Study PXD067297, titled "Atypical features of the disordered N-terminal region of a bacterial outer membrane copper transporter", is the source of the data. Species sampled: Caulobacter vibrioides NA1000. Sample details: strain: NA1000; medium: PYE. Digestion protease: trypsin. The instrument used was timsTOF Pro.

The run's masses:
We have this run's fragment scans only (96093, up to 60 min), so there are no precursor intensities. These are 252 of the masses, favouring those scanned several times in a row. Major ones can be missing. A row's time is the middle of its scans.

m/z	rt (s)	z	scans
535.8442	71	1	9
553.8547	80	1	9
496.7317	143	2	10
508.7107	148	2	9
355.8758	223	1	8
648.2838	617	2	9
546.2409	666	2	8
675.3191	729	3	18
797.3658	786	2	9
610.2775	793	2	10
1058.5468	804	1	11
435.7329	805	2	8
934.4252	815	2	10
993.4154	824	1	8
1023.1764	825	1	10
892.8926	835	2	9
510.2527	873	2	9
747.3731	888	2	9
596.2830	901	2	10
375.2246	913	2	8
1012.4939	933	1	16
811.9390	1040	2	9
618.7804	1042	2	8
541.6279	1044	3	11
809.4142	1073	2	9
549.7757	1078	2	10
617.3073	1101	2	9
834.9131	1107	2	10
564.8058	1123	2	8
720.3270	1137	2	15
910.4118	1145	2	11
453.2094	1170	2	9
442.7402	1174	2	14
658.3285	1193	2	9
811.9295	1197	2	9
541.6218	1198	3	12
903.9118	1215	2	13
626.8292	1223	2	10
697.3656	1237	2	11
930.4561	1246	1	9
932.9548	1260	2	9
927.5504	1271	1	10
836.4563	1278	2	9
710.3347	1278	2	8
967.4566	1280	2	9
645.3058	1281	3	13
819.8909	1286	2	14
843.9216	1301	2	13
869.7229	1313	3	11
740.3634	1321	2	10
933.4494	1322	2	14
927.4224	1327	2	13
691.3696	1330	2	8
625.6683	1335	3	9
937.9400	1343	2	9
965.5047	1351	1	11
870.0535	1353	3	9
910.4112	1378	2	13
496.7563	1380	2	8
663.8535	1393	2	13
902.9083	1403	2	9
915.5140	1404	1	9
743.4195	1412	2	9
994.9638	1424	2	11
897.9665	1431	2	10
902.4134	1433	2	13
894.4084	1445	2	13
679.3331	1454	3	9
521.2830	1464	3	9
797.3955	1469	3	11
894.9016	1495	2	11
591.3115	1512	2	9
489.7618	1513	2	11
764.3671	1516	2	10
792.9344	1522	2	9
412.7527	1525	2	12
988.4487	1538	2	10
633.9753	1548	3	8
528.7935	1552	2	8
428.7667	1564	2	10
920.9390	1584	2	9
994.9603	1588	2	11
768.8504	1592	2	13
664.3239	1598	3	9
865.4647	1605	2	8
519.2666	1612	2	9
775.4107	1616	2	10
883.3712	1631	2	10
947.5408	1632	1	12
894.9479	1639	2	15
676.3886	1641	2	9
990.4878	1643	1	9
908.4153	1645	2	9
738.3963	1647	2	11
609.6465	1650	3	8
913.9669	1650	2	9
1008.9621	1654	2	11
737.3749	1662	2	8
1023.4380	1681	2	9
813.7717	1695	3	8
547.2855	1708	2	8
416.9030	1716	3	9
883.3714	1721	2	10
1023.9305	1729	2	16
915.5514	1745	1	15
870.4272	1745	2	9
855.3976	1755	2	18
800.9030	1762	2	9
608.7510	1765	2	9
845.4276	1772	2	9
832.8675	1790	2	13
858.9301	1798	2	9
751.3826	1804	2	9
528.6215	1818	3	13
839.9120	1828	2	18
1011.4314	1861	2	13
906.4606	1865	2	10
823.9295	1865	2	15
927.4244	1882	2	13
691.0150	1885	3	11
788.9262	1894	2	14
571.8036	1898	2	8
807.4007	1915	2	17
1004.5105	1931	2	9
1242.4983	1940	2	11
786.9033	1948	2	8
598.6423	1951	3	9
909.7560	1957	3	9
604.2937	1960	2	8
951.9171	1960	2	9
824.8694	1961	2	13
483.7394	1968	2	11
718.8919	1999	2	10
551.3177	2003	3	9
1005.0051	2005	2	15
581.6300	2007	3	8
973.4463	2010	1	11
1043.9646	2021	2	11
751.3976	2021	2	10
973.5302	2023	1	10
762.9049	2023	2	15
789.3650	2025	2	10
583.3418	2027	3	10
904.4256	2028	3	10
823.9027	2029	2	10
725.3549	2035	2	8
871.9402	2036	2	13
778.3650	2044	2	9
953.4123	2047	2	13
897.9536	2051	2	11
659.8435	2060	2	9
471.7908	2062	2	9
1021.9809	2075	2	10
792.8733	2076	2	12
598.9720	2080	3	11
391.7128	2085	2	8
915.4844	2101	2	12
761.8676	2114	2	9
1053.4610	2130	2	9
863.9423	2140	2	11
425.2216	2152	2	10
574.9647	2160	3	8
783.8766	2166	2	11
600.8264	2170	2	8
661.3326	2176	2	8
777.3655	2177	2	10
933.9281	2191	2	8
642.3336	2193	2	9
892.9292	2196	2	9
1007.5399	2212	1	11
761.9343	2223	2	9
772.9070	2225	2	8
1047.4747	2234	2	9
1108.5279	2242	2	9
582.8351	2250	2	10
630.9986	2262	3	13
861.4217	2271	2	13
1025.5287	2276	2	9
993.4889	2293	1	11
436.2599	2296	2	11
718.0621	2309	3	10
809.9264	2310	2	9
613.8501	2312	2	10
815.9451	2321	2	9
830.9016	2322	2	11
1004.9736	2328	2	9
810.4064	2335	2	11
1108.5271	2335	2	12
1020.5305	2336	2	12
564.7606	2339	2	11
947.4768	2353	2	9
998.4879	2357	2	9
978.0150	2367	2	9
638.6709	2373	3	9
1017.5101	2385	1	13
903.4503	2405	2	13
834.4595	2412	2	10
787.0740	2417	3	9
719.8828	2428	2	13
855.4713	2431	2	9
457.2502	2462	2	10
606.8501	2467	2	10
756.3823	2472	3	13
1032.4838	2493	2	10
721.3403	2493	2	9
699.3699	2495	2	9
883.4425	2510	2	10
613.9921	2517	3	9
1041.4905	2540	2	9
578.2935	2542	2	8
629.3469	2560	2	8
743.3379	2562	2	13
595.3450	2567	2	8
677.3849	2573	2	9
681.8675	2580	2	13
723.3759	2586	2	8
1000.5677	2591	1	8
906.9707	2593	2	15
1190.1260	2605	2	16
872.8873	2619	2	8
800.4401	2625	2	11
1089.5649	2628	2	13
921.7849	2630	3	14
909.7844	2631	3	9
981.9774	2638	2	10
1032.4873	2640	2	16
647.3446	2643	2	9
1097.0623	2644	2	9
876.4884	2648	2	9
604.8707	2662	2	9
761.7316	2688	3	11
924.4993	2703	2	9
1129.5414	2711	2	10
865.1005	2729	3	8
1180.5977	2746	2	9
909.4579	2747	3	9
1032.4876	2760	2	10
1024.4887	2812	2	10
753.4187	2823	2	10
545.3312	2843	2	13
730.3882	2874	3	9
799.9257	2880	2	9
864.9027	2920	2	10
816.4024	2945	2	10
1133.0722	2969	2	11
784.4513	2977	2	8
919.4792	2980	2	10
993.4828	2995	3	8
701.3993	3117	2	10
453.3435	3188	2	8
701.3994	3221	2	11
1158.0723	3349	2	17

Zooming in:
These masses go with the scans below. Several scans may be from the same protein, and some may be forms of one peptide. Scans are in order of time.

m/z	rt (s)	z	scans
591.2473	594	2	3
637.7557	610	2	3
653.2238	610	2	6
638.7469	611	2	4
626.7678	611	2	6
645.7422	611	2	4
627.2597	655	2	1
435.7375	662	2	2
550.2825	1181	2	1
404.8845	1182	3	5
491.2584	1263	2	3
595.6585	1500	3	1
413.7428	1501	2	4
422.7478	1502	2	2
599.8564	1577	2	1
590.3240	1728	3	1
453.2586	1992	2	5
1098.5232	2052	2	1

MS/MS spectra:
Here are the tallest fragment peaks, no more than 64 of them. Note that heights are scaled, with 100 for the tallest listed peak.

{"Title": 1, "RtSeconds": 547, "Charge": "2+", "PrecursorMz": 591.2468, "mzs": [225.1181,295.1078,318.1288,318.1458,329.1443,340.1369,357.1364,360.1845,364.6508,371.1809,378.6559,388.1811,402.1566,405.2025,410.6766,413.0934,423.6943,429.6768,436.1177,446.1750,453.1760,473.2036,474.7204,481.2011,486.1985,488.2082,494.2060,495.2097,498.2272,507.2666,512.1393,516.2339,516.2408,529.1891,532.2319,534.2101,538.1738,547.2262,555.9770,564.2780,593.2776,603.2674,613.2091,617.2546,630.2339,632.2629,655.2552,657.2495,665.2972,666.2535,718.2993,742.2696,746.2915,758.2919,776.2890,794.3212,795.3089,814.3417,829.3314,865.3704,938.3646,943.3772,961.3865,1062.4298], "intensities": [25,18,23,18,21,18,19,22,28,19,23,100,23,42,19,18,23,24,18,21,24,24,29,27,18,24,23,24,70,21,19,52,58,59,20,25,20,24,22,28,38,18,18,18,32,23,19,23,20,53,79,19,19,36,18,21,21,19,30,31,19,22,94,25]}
Labelled peaks: y3-H2O (318.1288); a5 (360.1845); b5 (388.1811); b6-H2O (498.2272); b6 (516.2408); b7 (603.2674); y7 (666.2535); b8 (718.2993); y8 (794.3212); b10-NH3 (829.3314); b11-H2O (943.3772); b11 (961.3865); b12 (1062.4298)
Best candidate: ASSAAQSDAGDTT - confident, 99%

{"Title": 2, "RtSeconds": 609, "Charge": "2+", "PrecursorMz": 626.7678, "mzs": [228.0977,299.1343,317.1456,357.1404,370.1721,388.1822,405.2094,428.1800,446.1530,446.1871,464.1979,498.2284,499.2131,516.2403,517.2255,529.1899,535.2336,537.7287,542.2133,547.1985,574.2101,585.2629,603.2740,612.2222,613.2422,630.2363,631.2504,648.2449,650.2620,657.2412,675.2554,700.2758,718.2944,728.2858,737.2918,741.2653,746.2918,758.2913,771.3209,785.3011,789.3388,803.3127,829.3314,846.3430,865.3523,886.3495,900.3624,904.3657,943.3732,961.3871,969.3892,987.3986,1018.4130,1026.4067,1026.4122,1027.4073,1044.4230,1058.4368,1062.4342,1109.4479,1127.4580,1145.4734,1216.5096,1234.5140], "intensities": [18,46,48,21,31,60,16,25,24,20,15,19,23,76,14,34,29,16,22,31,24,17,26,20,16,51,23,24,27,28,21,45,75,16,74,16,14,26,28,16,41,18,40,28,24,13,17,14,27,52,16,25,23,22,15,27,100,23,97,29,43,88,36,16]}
Relative to scan 1, the neutral mass is about 71.04 Da heavier. Recurring here: that scan's b5, b6, b7, b8, b11 and b12. Shifted by that mass: scan 1's y7 to 737.2918 (y8 here), y8 to 865.3523 (y9 here).
Labelled peaks: b3-H2O (228.0977); b4-H2O (299.1343); b4 (317.1456); b5-H2O (370.1721); b5 (388.1822); y5-H2O (446.1871); y5 (464.1979); b6-H2O (498.2284); b6-NH3 (499.2131); b6 (516.2403); y6-H2O (517.2255); y6 (535.2336); b7-H2O (585.2629); b7 (603.2740); y7 (650.2620); b8 (718.2944); y8 (737.2918); b9-H2O (771.3209); b9 (789.3388); b10-NH3 (829.3314); y9 (865.3523); b11-H2O (943.3732); b11 (961.3871); b12-H2O (1044.4230); b12 (1062.4342); b13-H2O (1145.4734)
Best candidate: ASSAAQSDAGDTTA - confident, 99%

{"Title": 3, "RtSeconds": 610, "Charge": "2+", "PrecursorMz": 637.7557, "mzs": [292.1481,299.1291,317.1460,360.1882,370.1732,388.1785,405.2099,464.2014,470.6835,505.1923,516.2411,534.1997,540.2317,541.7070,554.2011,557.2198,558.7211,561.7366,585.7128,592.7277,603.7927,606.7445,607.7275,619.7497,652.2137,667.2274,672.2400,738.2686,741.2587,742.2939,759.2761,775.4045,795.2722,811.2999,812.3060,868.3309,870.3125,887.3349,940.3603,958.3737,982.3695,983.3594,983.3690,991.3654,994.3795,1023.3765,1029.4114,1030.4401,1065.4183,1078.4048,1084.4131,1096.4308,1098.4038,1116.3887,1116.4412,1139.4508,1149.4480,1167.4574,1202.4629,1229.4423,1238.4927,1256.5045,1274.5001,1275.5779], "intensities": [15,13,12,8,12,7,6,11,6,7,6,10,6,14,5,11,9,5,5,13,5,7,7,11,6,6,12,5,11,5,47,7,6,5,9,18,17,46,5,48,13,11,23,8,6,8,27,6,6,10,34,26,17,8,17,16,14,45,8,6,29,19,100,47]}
Against scan 2, this peptide measures about 21.98 Da heavier. Shared peaks include that scan's b4, b5, b6 and y5. Shifted by that mass: that scan's b11 to 983.3690, b12 to 1084.4131, y7 to 672.2400, y8 to 759.2761, y9 to 887.3349.
Labelled peaks: y3 (292.1481); b4 (317.1460); a5 (360.1882); b5-H2O (370.1732); b5 (388.1785); y5 (464.2014); b6 (516.2411); y7 (672.2400); y8-H2O (741.2587); y8 (759.2761); b10 (868.3309); y9-NH3 (870.3125); y9 (887.3349); y10-H2O (940.3603); y10 (958.3737); b11 (983.3690); y11 (1029.4114); b12 (1084.4131); y12 (1116.4412); b13-H2O (1167.4574)
Best candidate: ASSAAQSDAGDTTA, carrying a sodium ion in place of a proton (+21.982 Da) at an undetermined site - fairly confident, 90%

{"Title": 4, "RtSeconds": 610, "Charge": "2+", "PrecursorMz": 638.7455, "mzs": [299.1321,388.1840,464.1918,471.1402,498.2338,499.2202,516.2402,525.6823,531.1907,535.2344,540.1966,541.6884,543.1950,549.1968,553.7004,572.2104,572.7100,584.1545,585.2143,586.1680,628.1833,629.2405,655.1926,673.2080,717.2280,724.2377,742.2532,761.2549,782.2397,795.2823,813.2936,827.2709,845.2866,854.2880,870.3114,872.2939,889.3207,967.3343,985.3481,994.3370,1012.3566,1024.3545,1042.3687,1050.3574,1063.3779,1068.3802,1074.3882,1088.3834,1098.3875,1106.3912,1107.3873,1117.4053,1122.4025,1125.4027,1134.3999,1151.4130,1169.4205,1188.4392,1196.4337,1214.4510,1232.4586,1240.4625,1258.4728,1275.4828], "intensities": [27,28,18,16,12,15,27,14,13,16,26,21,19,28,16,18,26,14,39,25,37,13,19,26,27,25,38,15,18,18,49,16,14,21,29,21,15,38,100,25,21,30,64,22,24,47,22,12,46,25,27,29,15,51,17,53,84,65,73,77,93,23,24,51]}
Labelled peaks: b4-H2O (299.1321); b5 (388.1840); y5 (464.1918); b6-H2O (498.2338); b6-NH3 (499.2202); b6 (516.2402); y6 (535.2344); b8-H2O (724.2377); b8 (742.2532); y8 (761.2549); b9-H2O (795.2823); b9 (813.2936); b10 (870.3114); y9-NH3 (872.2939); y9 (889.3207); b11-H2O (967.3343); b11 (985.3481); b12-H2O (1068.3802); b13-H2O (1169.4205); y13-NH3 (1188.4392)
Best candidate: ASSAAQSDAGDTTA with an aluminium ion in place of three protons (+23.958 Da); the site is not settled - tentative, 40% / none of these - tentative, 60%

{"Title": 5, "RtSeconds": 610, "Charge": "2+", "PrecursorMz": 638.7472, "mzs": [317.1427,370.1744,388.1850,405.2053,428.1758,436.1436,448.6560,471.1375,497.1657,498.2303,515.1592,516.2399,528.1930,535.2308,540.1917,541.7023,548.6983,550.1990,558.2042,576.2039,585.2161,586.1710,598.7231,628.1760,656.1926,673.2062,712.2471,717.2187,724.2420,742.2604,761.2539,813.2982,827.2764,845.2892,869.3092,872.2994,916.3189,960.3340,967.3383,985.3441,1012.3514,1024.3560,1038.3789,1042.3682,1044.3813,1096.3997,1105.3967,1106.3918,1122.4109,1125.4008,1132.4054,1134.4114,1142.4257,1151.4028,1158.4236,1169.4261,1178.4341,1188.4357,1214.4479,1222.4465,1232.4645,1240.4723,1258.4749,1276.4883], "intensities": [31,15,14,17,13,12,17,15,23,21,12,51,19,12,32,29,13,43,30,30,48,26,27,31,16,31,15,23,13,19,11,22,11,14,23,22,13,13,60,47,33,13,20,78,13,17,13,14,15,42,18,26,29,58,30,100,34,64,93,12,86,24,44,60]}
Labelled peaks: b4 (317.1427); b5-H2O (370.1744); b5 (388.1850); b6-H2O (498.2303); b6 (516.2399); y6 (535.2308); b8-H2O (724.2420); b8 (742.2604); y8 (761.2539); b9 (813.2982); y9-NH3 (872.2994); y10 (960.3340); b11-H2O (967.3383); b11 (985.3441); b13-H2O (1169.4261); y13-NH3 (1188.4357); precursor (1276.4883)
Best candidate: ASSAAQSDAGDTTA + an aluminium ion in place of three protons (+23.958 Da) (site open) - tentative, 40% / none of these - tentative, 60%

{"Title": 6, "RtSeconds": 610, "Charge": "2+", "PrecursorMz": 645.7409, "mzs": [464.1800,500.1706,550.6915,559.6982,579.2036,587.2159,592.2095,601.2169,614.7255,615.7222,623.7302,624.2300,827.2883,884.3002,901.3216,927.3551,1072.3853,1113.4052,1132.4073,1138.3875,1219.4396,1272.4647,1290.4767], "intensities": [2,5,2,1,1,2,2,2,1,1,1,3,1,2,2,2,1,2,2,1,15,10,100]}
Labelled peaks: b9 (827.2883); b10 (884.3002); y12 (1132.4073); y13 (1219.4396); precursor (1290.4767)
Best candidate: ASSAAQSDAGDTTA plus a calcium ion in place of two protons (+37.947 Da), site not determined - tentative, 40% / none of these - tentative, 60%

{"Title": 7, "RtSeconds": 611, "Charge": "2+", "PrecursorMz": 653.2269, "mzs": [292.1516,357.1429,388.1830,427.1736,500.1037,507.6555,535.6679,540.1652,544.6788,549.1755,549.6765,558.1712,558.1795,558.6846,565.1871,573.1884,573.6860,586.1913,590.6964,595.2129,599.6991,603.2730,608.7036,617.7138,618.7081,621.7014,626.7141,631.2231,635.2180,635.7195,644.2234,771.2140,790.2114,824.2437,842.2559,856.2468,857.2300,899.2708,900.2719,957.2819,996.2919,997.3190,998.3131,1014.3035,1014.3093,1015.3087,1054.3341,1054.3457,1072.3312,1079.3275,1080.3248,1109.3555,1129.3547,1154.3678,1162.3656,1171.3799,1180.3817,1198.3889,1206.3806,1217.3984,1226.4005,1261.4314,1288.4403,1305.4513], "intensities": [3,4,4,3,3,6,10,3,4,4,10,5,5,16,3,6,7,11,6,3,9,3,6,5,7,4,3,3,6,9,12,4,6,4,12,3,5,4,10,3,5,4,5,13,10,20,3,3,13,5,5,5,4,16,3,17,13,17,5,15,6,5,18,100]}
Relative to scan 2, the neutral mass is about 52.92 Da heavier. Shared peaks include scan 2's b5 and b7. Moved by the same mass: that scan's b8 to 771.2140, b9 to 842.2559, b11 to 1014.3035, y8 to 790.2114.
Labelled peaks: y3 (292.1516); b5 (388.1830); b7 (603.2730); precursor-H2O²⁺ (644.2234); b8 (771.2140); y8 (790.2114); b9-H2O (824.2437); b9 (842.2559); b10 (899.2708); y9-H2O (900.2719); b11-H2O (996.2919); b11 (1014.3035); y12-H2O (1129.3547); b13-H2O (1198.3889); y13-NH3 (1217.3984); precursor (1305.4513)
Best candidate: ASSAAQSDAGDTTA, carrying an iron(III) ion in place of three protons (+52.911 Da) at an undetermined site - fairly confident, 90%

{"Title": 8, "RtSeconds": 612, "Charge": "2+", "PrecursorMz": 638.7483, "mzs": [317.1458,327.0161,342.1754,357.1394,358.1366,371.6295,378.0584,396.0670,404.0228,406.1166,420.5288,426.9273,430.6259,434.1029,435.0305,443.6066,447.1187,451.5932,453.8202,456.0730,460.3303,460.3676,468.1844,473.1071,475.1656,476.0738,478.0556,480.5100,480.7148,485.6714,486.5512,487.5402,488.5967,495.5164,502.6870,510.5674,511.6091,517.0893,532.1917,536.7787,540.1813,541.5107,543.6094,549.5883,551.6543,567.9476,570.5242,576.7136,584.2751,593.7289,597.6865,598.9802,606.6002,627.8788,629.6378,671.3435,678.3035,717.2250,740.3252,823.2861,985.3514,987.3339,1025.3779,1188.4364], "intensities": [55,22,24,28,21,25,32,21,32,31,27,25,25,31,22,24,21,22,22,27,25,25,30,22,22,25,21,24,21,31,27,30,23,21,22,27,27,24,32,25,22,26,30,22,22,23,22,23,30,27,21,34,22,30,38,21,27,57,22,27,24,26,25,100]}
Labelled peaks: b4 (317.1458); b11 (985.3514); y13-NH3 (1188.4364)
Best candidate: ASSAAQSDAGDTTA with an aluminium ion in place of three protons (+23.958 Da) (unlocalised) - tentative, 40% / none of these - tentative, 60%

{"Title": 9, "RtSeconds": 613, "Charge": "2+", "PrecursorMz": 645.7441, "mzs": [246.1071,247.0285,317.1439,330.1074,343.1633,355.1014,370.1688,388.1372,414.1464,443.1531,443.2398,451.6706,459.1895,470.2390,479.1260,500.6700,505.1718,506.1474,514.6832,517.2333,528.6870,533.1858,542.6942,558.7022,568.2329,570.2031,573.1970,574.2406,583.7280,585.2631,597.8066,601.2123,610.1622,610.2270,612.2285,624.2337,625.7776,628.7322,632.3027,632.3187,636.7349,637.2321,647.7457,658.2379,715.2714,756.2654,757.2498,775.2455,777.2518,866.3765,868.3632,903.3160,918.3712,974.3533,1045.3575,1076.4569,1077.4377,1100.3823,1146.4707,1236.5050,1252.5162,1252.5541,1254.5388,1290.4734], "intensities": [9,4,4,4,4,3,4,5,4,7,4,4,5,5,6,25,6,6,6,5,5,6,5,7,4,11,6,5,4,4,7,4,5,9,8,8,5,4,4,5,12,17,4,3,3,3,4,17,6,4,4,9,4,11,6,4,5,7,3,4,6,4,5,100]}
Labelled peaks: no ion series assigned
Best candidate: unknown

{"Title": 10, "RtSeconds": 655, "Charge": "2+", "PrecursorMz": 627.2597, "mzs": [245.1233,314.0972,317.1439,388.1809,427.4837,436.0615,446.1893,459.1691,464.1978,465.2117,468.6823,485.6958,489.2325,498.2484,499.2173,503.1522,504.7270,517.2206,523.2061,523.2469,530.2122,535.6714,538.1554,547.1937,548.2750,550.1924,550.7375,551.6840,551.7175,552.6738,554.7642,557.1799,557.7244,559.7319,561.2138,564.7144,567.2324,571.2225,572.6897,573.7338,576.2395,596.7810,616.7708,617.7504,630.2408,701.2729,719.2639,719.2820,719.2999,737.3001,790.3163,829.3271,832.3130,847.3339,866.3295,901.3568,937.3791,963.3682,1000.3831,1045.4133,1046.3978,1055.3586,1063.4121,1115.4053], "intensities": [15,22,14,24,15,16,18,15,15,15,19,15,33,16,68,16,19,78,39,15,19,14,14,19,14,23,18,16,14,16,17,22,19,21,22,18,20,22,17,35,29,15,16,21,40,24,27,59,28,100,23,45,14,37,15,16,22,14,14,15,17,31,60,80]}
Compared with scan 2, this peptide measures about 0.98 Da heavier. Shared peaks include that scan's b4, b5, y5 and y8. Moved by the same mass: scan 2's b6 to 517.2206, b8 to 719.2820, b9 to 790.3163, b12 to 1063.4121, y9 to 866.3295.
Labelled peaks: b4 (317.1439); b5 (388.1809); y5-H2O (446.1893); y5 (464.1978); b6-H2O (499.2173); b6 (517.2206); b8-H2O (701.2729); b8 (719.2820); y8 (737.3001); b9 (790.3163); b10-H2O (829.3271); b10 (847.3339); y9 (866.3295); y10 (937.3791); b12-H2O (1045.4133); b12-NH3 (1046.3978); b12 (1063.4121)
Best candidate: ASSAAQ(+0.98)SDAGDTTA - confident, 99%

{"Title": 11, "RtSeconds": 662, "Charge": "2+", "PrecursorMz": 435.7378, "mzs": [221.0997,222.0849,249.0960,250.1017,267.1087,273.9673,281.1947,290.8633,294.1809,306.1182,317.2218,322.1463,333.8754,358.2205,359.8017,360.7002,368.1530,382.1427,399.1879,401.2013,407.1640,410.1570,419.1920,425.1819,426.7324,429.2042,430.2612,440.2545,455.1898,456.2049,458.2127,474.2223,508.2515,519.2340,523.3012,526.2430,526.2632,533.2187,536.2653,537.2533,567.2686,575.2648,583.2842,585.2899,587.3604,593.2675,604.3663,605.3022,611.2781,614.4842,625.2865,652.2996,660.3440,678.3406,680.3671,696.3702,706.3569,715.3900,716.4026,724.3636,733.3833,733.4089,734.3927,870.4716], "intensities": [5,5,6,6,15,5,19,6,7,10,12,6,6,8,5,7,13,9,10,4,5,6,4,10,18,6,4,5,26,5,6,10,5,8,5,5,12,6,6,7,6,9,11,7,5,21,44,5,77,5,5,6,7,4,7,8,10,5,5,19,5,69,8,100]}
Labelled peaks: b2-H2O (249.0960); b2 (267.1087); y3 (317.2218); b3 (368.1530); precursor-H2O²⁺ (426.7324); b4 (455.1898); a6 (583.2842); b6-H2O (593.2675); y6 (604.3663); b6 (611.2781); a7 (696.3702); b7-H2O (706.3569); b7 (724.3636); y7 (733.4089); precursor (870.4716)
Best candidate: HETSVGLK - confident, 99%

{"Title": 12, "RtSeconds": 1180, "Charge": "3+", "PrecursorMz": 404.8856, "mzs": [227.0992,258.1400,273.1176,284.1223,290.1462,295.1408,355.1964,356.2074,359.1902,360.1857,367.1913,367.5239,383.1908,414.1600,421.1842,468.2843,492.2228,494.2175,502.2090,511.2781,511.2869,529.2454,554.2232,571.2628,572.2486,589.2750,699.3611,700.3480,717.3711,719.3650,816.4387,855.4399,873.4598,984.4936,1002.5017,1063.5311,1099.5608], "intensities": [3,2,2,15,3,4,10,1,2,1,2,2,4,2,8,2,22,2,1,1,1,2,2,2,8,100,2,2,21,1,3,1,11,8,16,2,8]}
Labelled peaks: y2-NH3 (273.1176); int(PEG) (284.1223); y2 (290.1462); y5²⁺ (295.1408); y6²⁺ (359.1902); y10³⁺ (367.1913); y10³⁺ iso1 (367.5239); int(PEGV) (383.1908); y3 (421.1842); y4 (492.2228); int(PEGVK) (511.2869); y5-H2O (571.2628); y5-NH3 (572.2486); y5 (589.2750); y6-H2O (699.3611); y6-NH3 (700.3480); y6 (717.3711); y7 (816.4387); y8 (873.4598); y9-H2O (984.4936); y9 (1002.5017); y10 (1099.5608)
Best candidate: LPEGVKPAMDR - confident, 99%

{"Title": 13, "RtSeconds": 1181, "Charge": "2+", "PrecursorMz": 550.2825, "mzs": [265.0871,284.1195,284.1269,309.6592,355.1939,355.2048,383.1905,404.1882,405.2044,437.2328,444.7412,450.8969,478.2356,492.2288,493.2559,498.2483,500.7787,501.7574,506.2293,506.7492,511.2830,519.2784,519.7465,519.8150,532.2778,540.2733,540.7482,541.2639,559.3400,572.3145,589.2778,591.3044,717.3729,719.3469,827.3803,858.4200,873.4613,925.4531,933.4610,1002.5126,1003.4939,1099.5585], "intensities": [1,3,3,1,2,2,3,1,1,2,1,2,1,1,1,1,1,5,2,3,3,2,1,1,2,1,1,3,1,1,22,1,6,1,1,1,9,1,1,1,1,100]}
Compared with scan 12, the neutral mass is about 113.08 Da lighter. Shared peaks include that scan's y4, y5, y6, y8 and y9.
Labelled peaks: b3 (284.1269); b4 (383.1905); y8²⁺ (437.2328); y4 (492.2288); y9²⁺ (501.7574); b5 (511.2830); y5 (589.2778); b6-NH3 (591.3044); y6 (717.3729); y8 (873.4613); b9 (925.4531); y9 (1002.5126); precursor (1099.5585)
Best candidate: PEGVKPAMDR - confident, 99%

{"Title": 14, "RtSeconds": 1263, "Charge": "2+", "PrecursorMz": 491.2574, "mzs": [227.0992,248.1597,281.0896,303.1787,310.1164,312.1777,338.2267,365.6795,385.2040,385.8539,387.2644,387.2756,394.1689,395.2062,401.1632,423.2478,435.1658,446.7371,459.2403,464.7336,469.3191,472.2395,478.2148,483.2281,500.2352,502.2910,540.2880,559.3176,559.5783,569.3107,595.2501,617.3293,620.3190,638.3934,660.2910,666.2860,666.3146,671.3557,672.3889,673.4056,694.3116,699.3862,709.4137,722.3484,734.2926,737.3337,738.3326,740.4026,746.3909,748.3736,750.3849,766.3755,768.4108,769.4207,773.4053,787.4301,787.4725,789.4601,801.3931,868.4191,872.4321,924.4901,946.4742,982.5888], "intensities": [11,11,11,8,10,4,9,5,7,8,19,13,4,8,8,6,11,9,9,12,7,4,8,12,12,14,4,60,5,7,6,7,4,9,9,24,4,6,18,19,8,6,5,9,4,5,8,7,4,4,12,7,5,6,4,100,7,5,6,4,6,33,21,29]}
Labelled peaks: b3 (310.1164); y3 (387.2756); int(DIGD) (401.1632); y4 (502.2910); y5 (559.3176); b6 (595.2501); b7 (694.3116); y7-H2O (769.4207); y7 (787.4301); y8 (924.4901)
Best candidate: GHDIGDVIR - confident, 99%

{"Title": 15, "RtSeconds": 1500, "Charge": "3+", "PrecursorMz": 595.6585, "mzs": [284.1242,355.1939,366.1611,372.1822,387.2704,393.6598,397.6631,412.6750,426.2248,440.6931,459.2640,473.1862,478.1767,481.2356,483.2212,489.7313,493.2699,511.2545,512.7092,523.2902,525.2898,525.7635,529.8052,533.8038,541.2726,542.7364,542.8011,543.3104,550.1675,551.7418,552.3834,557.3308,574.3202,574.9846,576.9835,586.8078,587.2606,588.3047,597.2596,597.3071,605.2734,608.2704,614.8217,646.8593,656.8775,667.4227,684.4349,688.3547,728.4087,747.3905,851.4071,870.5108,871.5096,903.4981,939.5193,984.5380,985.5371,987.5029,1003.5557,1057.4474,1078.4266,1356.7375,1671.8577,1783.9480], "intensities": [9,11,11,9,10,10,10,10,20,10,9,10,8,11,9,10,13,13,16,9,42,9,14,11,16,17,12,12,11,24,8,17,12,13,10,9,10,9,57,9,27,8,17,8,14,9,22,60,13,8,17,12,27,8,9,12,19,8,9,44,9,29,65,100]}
Labelled peaks: y5-CH4SO (541.2726); b5 (557.3308); y5-H2O (587.2606); y5 (605.2734); y11²⁺ (614.8217); y13²⁺ (728.4087); y12 (1356.7375); y15 (1671.8577)
Best candidate: ISEVKLPEGVKPAM(+15.99)DR - fairly confident, 90%

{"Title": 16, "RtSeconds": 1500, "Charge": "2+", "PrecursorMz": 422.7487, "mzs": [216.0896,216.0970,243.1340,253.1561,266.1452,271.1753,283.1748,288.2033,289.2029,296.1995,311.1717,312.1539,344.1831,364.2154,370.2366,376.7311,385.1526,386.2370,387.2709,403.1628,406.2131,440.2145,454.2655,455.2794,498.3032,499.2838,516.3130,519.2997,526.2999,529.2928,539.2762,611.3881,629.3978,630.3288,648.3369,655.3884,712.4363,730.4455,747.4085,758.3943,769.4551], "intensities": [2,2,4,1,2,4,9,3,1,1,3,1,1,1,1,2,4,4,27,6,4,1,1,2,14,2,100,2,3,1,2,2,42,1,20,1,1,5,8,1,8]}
Labelled peaks: b3 (216.0970); int(LE) (243.1340); y2-NH3 (271.1753); y2 (288.2033); b4-H2O (311.1717); int(TLE) (344.1831); y3 (387.2709); b5-H2O (440.2145); y4-H2O (498.3032); y4-NH3 (499.2838); y4 (516.3130); b6-H2O (539.2762); y5-H2O (611.3881); y5 (629.3978); y6-H2O (712.4363); y6 (730.4455); y7-H2O (769.4551)
Best candidate: GGTLEVIR - confident, 99%

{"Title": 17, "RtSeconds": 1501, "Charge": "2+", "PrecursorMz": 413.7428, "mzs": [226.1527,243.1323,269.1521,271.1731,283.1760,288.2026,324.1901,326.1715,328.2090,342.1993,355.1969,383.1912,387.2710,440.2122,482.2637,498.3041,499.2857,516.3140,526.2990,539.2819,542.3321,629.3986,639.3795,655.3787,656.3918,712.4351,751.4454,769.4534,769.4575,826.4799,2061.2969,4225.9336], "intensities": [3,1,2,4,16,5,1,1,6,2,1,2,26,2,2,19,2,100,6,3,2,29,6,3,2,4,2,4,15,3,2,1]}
Relative to scan 16, this peptide measures about 18.01 Da lighter. The peaks in common include scan 16's y2, y3, y4 and y5. Shifted by that mass: that scan's y6 to 712.4351.
Labelled peaks: int(LE) (243.1323); y2-NH3 (271.1731); y2 (288.2026); int(LEV-H2O) (324.1901); int(T(-18.01)LE) (326.1715); int(LEV) (342.1993); int(GT(-18.01)LE) (383.1912); y3 (387.2710); b5 (440.2122); y4-H2O (498.3041); y4-NH3 (499.2857); y4 (516.3140); b6 (539.2819); y5 (629.3986); y6 (712.4351); y7-H2O (751.4454); y7 (769.4575); precursor (826.4799)
Best candidate: GGT(-18.01)LEVIR - fairly confident, 90%

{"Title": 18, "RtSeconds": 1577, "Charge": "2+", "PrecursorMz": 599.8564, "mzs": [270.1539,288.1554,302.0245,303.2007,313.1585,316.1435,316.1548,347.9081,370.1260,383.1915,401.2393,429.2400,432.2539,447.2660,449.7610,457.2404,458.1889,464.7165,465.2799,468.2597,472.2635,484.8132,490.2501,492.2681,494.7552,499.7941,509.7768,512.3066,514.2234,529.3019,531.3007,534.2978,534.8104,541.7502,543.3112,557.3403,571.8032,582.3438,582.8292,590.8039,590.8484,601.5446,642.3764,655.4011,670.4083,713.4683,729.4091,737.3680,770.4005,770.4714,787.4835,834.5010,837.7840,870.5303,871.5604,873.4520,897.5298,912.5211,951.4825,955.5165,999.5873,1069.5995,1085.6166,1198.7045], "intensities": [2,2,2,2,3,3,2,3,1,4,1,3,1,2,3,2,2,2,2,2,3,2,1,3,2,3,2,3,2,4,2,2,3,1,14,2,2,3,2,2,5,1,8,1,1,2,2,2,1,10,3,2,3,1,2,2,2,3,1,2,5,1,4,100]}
Labelled peaks: y3 (303.2007); int(PEGV) (383.1915); a4 (401.2393); b4 (429.2400); b9-H2O²⁺ (468.2597); y9²⁺ (499.7941); y5 (529.3019); y10-H2O²⁺ (534.2978); y10²⁺ (543.3112); precursor-H2O²⁺ (590.8484); y6 (642.3764); b6 (670.4083); y7 (770.4714); y10 (1085.6166); precursor (1198.7045)
Best candidate: ISEVKLPEGVK - confident, 99%

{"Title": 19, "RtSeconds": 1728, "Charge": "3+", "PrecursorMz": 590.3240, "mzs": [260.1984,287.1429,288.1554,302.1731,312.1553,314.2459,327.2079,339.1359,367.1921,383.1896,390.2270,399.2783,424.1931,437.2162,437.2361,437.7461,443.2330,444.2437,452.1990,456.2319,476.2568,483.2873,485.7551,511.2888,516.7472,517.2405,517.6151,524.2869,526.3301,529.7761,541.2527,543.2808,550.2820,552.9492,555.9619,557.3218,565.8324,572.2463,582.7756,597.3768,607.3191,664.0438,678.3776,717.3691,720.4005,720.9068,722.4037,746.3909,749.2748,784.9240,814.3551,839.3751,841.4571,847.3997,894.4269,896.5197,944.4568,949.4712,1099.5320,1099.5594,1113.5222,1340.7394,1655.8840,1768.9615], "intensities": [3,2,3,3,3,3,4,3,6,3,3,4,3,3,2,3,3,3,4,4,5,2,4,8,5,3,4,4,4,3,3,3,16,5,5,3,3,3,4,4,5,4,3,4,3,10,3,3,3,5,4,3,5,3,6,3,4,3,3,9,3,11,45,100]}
Against scan 15, this peptide measures about 16.00 Da lighter. Shared peaks include scan 15's b5. Moved by the same mass, divided by the ion's charge: that scan's y12 to 1340.7394, y13²⁺ to 720.4005, y15 to 1655.8840.
Labelled peaks: a3 (302.1731); b3-H2O (312.1553); y8²⁺ (437.2361); int(SEVK) (444.2437); int(PEGVK) (511.2888); y10²⁺ (550.2820); b5 (557.3218); y5-NH3 (572.2463); y6 (717.3691); y13²⁺ (720.4005); y14²⁺ (784.9240); b8 (896.5197); y10 (1099.5594); y12 (1340.7394); y15 (1655.8840); precursor (1768.9615)
Best candidate: ISEVKLPEGVKPAMDR - confident, 99%

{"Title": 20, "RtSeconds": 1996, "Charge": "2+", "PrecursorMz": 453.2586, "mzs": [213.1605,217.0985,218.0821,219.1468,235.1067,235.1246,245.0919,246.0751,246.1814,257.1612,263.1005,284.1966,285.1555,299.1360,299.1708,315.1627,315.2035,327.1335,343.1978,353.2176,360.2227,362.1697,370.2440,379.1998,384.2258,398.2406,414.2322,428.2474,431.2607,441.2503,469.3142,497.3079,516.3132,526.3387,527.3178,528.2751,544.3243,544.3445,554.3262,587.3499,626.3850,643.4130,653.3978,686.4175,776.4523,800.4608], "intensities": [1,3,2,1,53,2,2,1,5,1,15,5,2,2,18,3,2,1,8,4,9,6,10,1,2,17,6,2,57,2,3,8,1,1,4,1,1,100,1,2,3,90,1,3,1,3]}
Labelled peaks: int(VI) (213.1605); a2 (235.1067); b2-H2O (245.0919); y2 (246.1814); b2 (263.1005); int(VIA) (284.1966); int(ANV) (285.1555); int(IAN) (299.1708); y3-NH3 (343.1978); y3 (360.2227); b3 (362.1697); int(VIAN) (398.2406); y4-NH3 (414.2322); y4 (431.2607); y5-NH3 (527.3178); b5-H2O (528.2751); y5 (544.3445); y6-NH3 (626.3850); y6 (643.4130)
Best candidate: DFVIANVK - confident, 99%

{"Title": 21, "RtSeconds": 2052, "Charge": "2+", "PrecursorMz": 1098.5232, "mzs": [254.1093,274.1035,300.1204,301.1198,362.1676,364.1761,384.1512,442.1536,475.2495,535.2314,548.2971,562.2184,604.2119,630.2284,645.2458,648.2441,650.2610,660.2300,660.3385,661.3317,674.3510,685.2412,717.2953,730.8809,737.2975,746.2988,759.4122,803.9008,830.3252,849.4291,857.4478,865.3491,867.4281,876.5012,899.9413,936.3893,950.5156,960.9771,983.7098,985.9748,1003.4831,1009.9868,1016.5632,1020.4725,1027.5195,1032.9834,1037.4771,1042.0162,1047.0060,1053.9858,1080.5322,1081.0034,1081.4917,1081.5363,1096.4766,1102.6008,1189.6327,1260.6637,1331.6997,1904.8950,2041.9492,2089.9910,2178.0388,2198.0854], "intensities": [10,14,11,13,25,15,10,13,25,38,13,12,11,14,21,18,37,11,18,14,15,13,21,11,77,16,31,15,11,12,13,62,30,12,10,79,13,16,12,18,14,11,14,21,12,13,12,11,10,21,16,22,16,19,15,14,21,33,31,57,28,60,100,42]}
Compared with scan 2, this peptide measures about 943.51 Da heavier. Recurring here: scan 2's y6, y7, y8 and y9. Moved by the same mass: scan 2's b4 to 1260.6637 (b12 here), b5 to 1331.6997 (b13 here), b11 to 1904.8950 (b19 here).
Labelled peaks: int(SDA) (274.1035); b3 (362.1676); b4 (475.2495); y6 (535.2314); y7 (650.2610); b6 (660.3385); y8 (737.2975); b7 (759.4122); y9 (865.3491); y10 (936.3893); b20²⁺ (1003.4831); b21²⁺ (1053.9858); b10 (1102.6008); b11 (1189.6327); b12 (1260.6637); b13 (1331.6997); b19 (1904.8950); b21-NH3 (2089.9910)
Best candidate: DFVIANVK(+57.02)ASSAAQSDAGDTTA - leaning, 70% / none of these - doubtful, 30%

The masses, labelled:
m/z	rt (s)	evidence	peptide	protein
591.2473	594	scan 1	ASSAAQSDAGDTT	rplY
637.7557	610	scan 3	ASSAAQSDAGDTTA, carrying a sodium ion in place of a proton (+21.982 Da) at an undetermined site	rplY
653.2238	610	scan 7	ASSAAQSDAGDTTA plus an iron(III) ion in place of three protons (+52.911 Da), site not determined	rplY
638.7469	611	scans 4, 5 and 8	ASSAAQSDAGDTTA and an aluminium ion in place of three protons (+23.958 Da), position not fixed by the fragments (only a guess)	rplY, if the peptide is right
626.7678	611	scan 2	ASSAAQSDAGDTTA	rplY
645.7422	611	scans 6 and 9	ASSAAQSDAGDTTA with a calcium ion in place of two protons (+37.947 Da) (unlocalised) (only a guess)	rplY, if the peptide is right
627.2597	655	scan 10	ASSAAQ(+0.98)SDAGDTTA	rplY
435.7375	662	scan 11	HETSVGLK	rplY
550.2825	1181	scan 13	PEGVKPAMDR	rplY
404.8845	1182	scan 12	LPEGVKPAMDR	rplY
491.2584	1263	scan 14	GHDIGDVIR	rplY
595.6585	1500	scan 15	ISEVKLPEGVKPAM(+15.99)DR	rplY
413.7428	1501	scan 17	GGT(-18.01)LEVIR	rplY
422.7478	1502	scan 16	GGTLEVIR	rplY
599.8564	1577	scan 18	ISEVKLPEGVK	rplY
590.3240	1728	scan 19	ISEVKLPEGVKPAMDR	rplY
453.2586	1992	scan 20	DFVIANVK	rplY
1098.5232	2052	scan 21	DFVIANVK(+57.02)ASSAAQSDAGDTTA (uncertain)	rplY, if the peptide is right

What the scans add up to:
- Scans 1, 2, 3, 7, 10, 11, 12, 13, 14, 15, 16, 17, 18, 19 and 20: 10 peptides of Large ribosomal subunit protein bL25 (rplY, B8GZU9). These scans cover residues 113-120, 122-129 and 151-197 of its 197 residues. Scans 4, 5, 6, 8 and 21 may belong here too.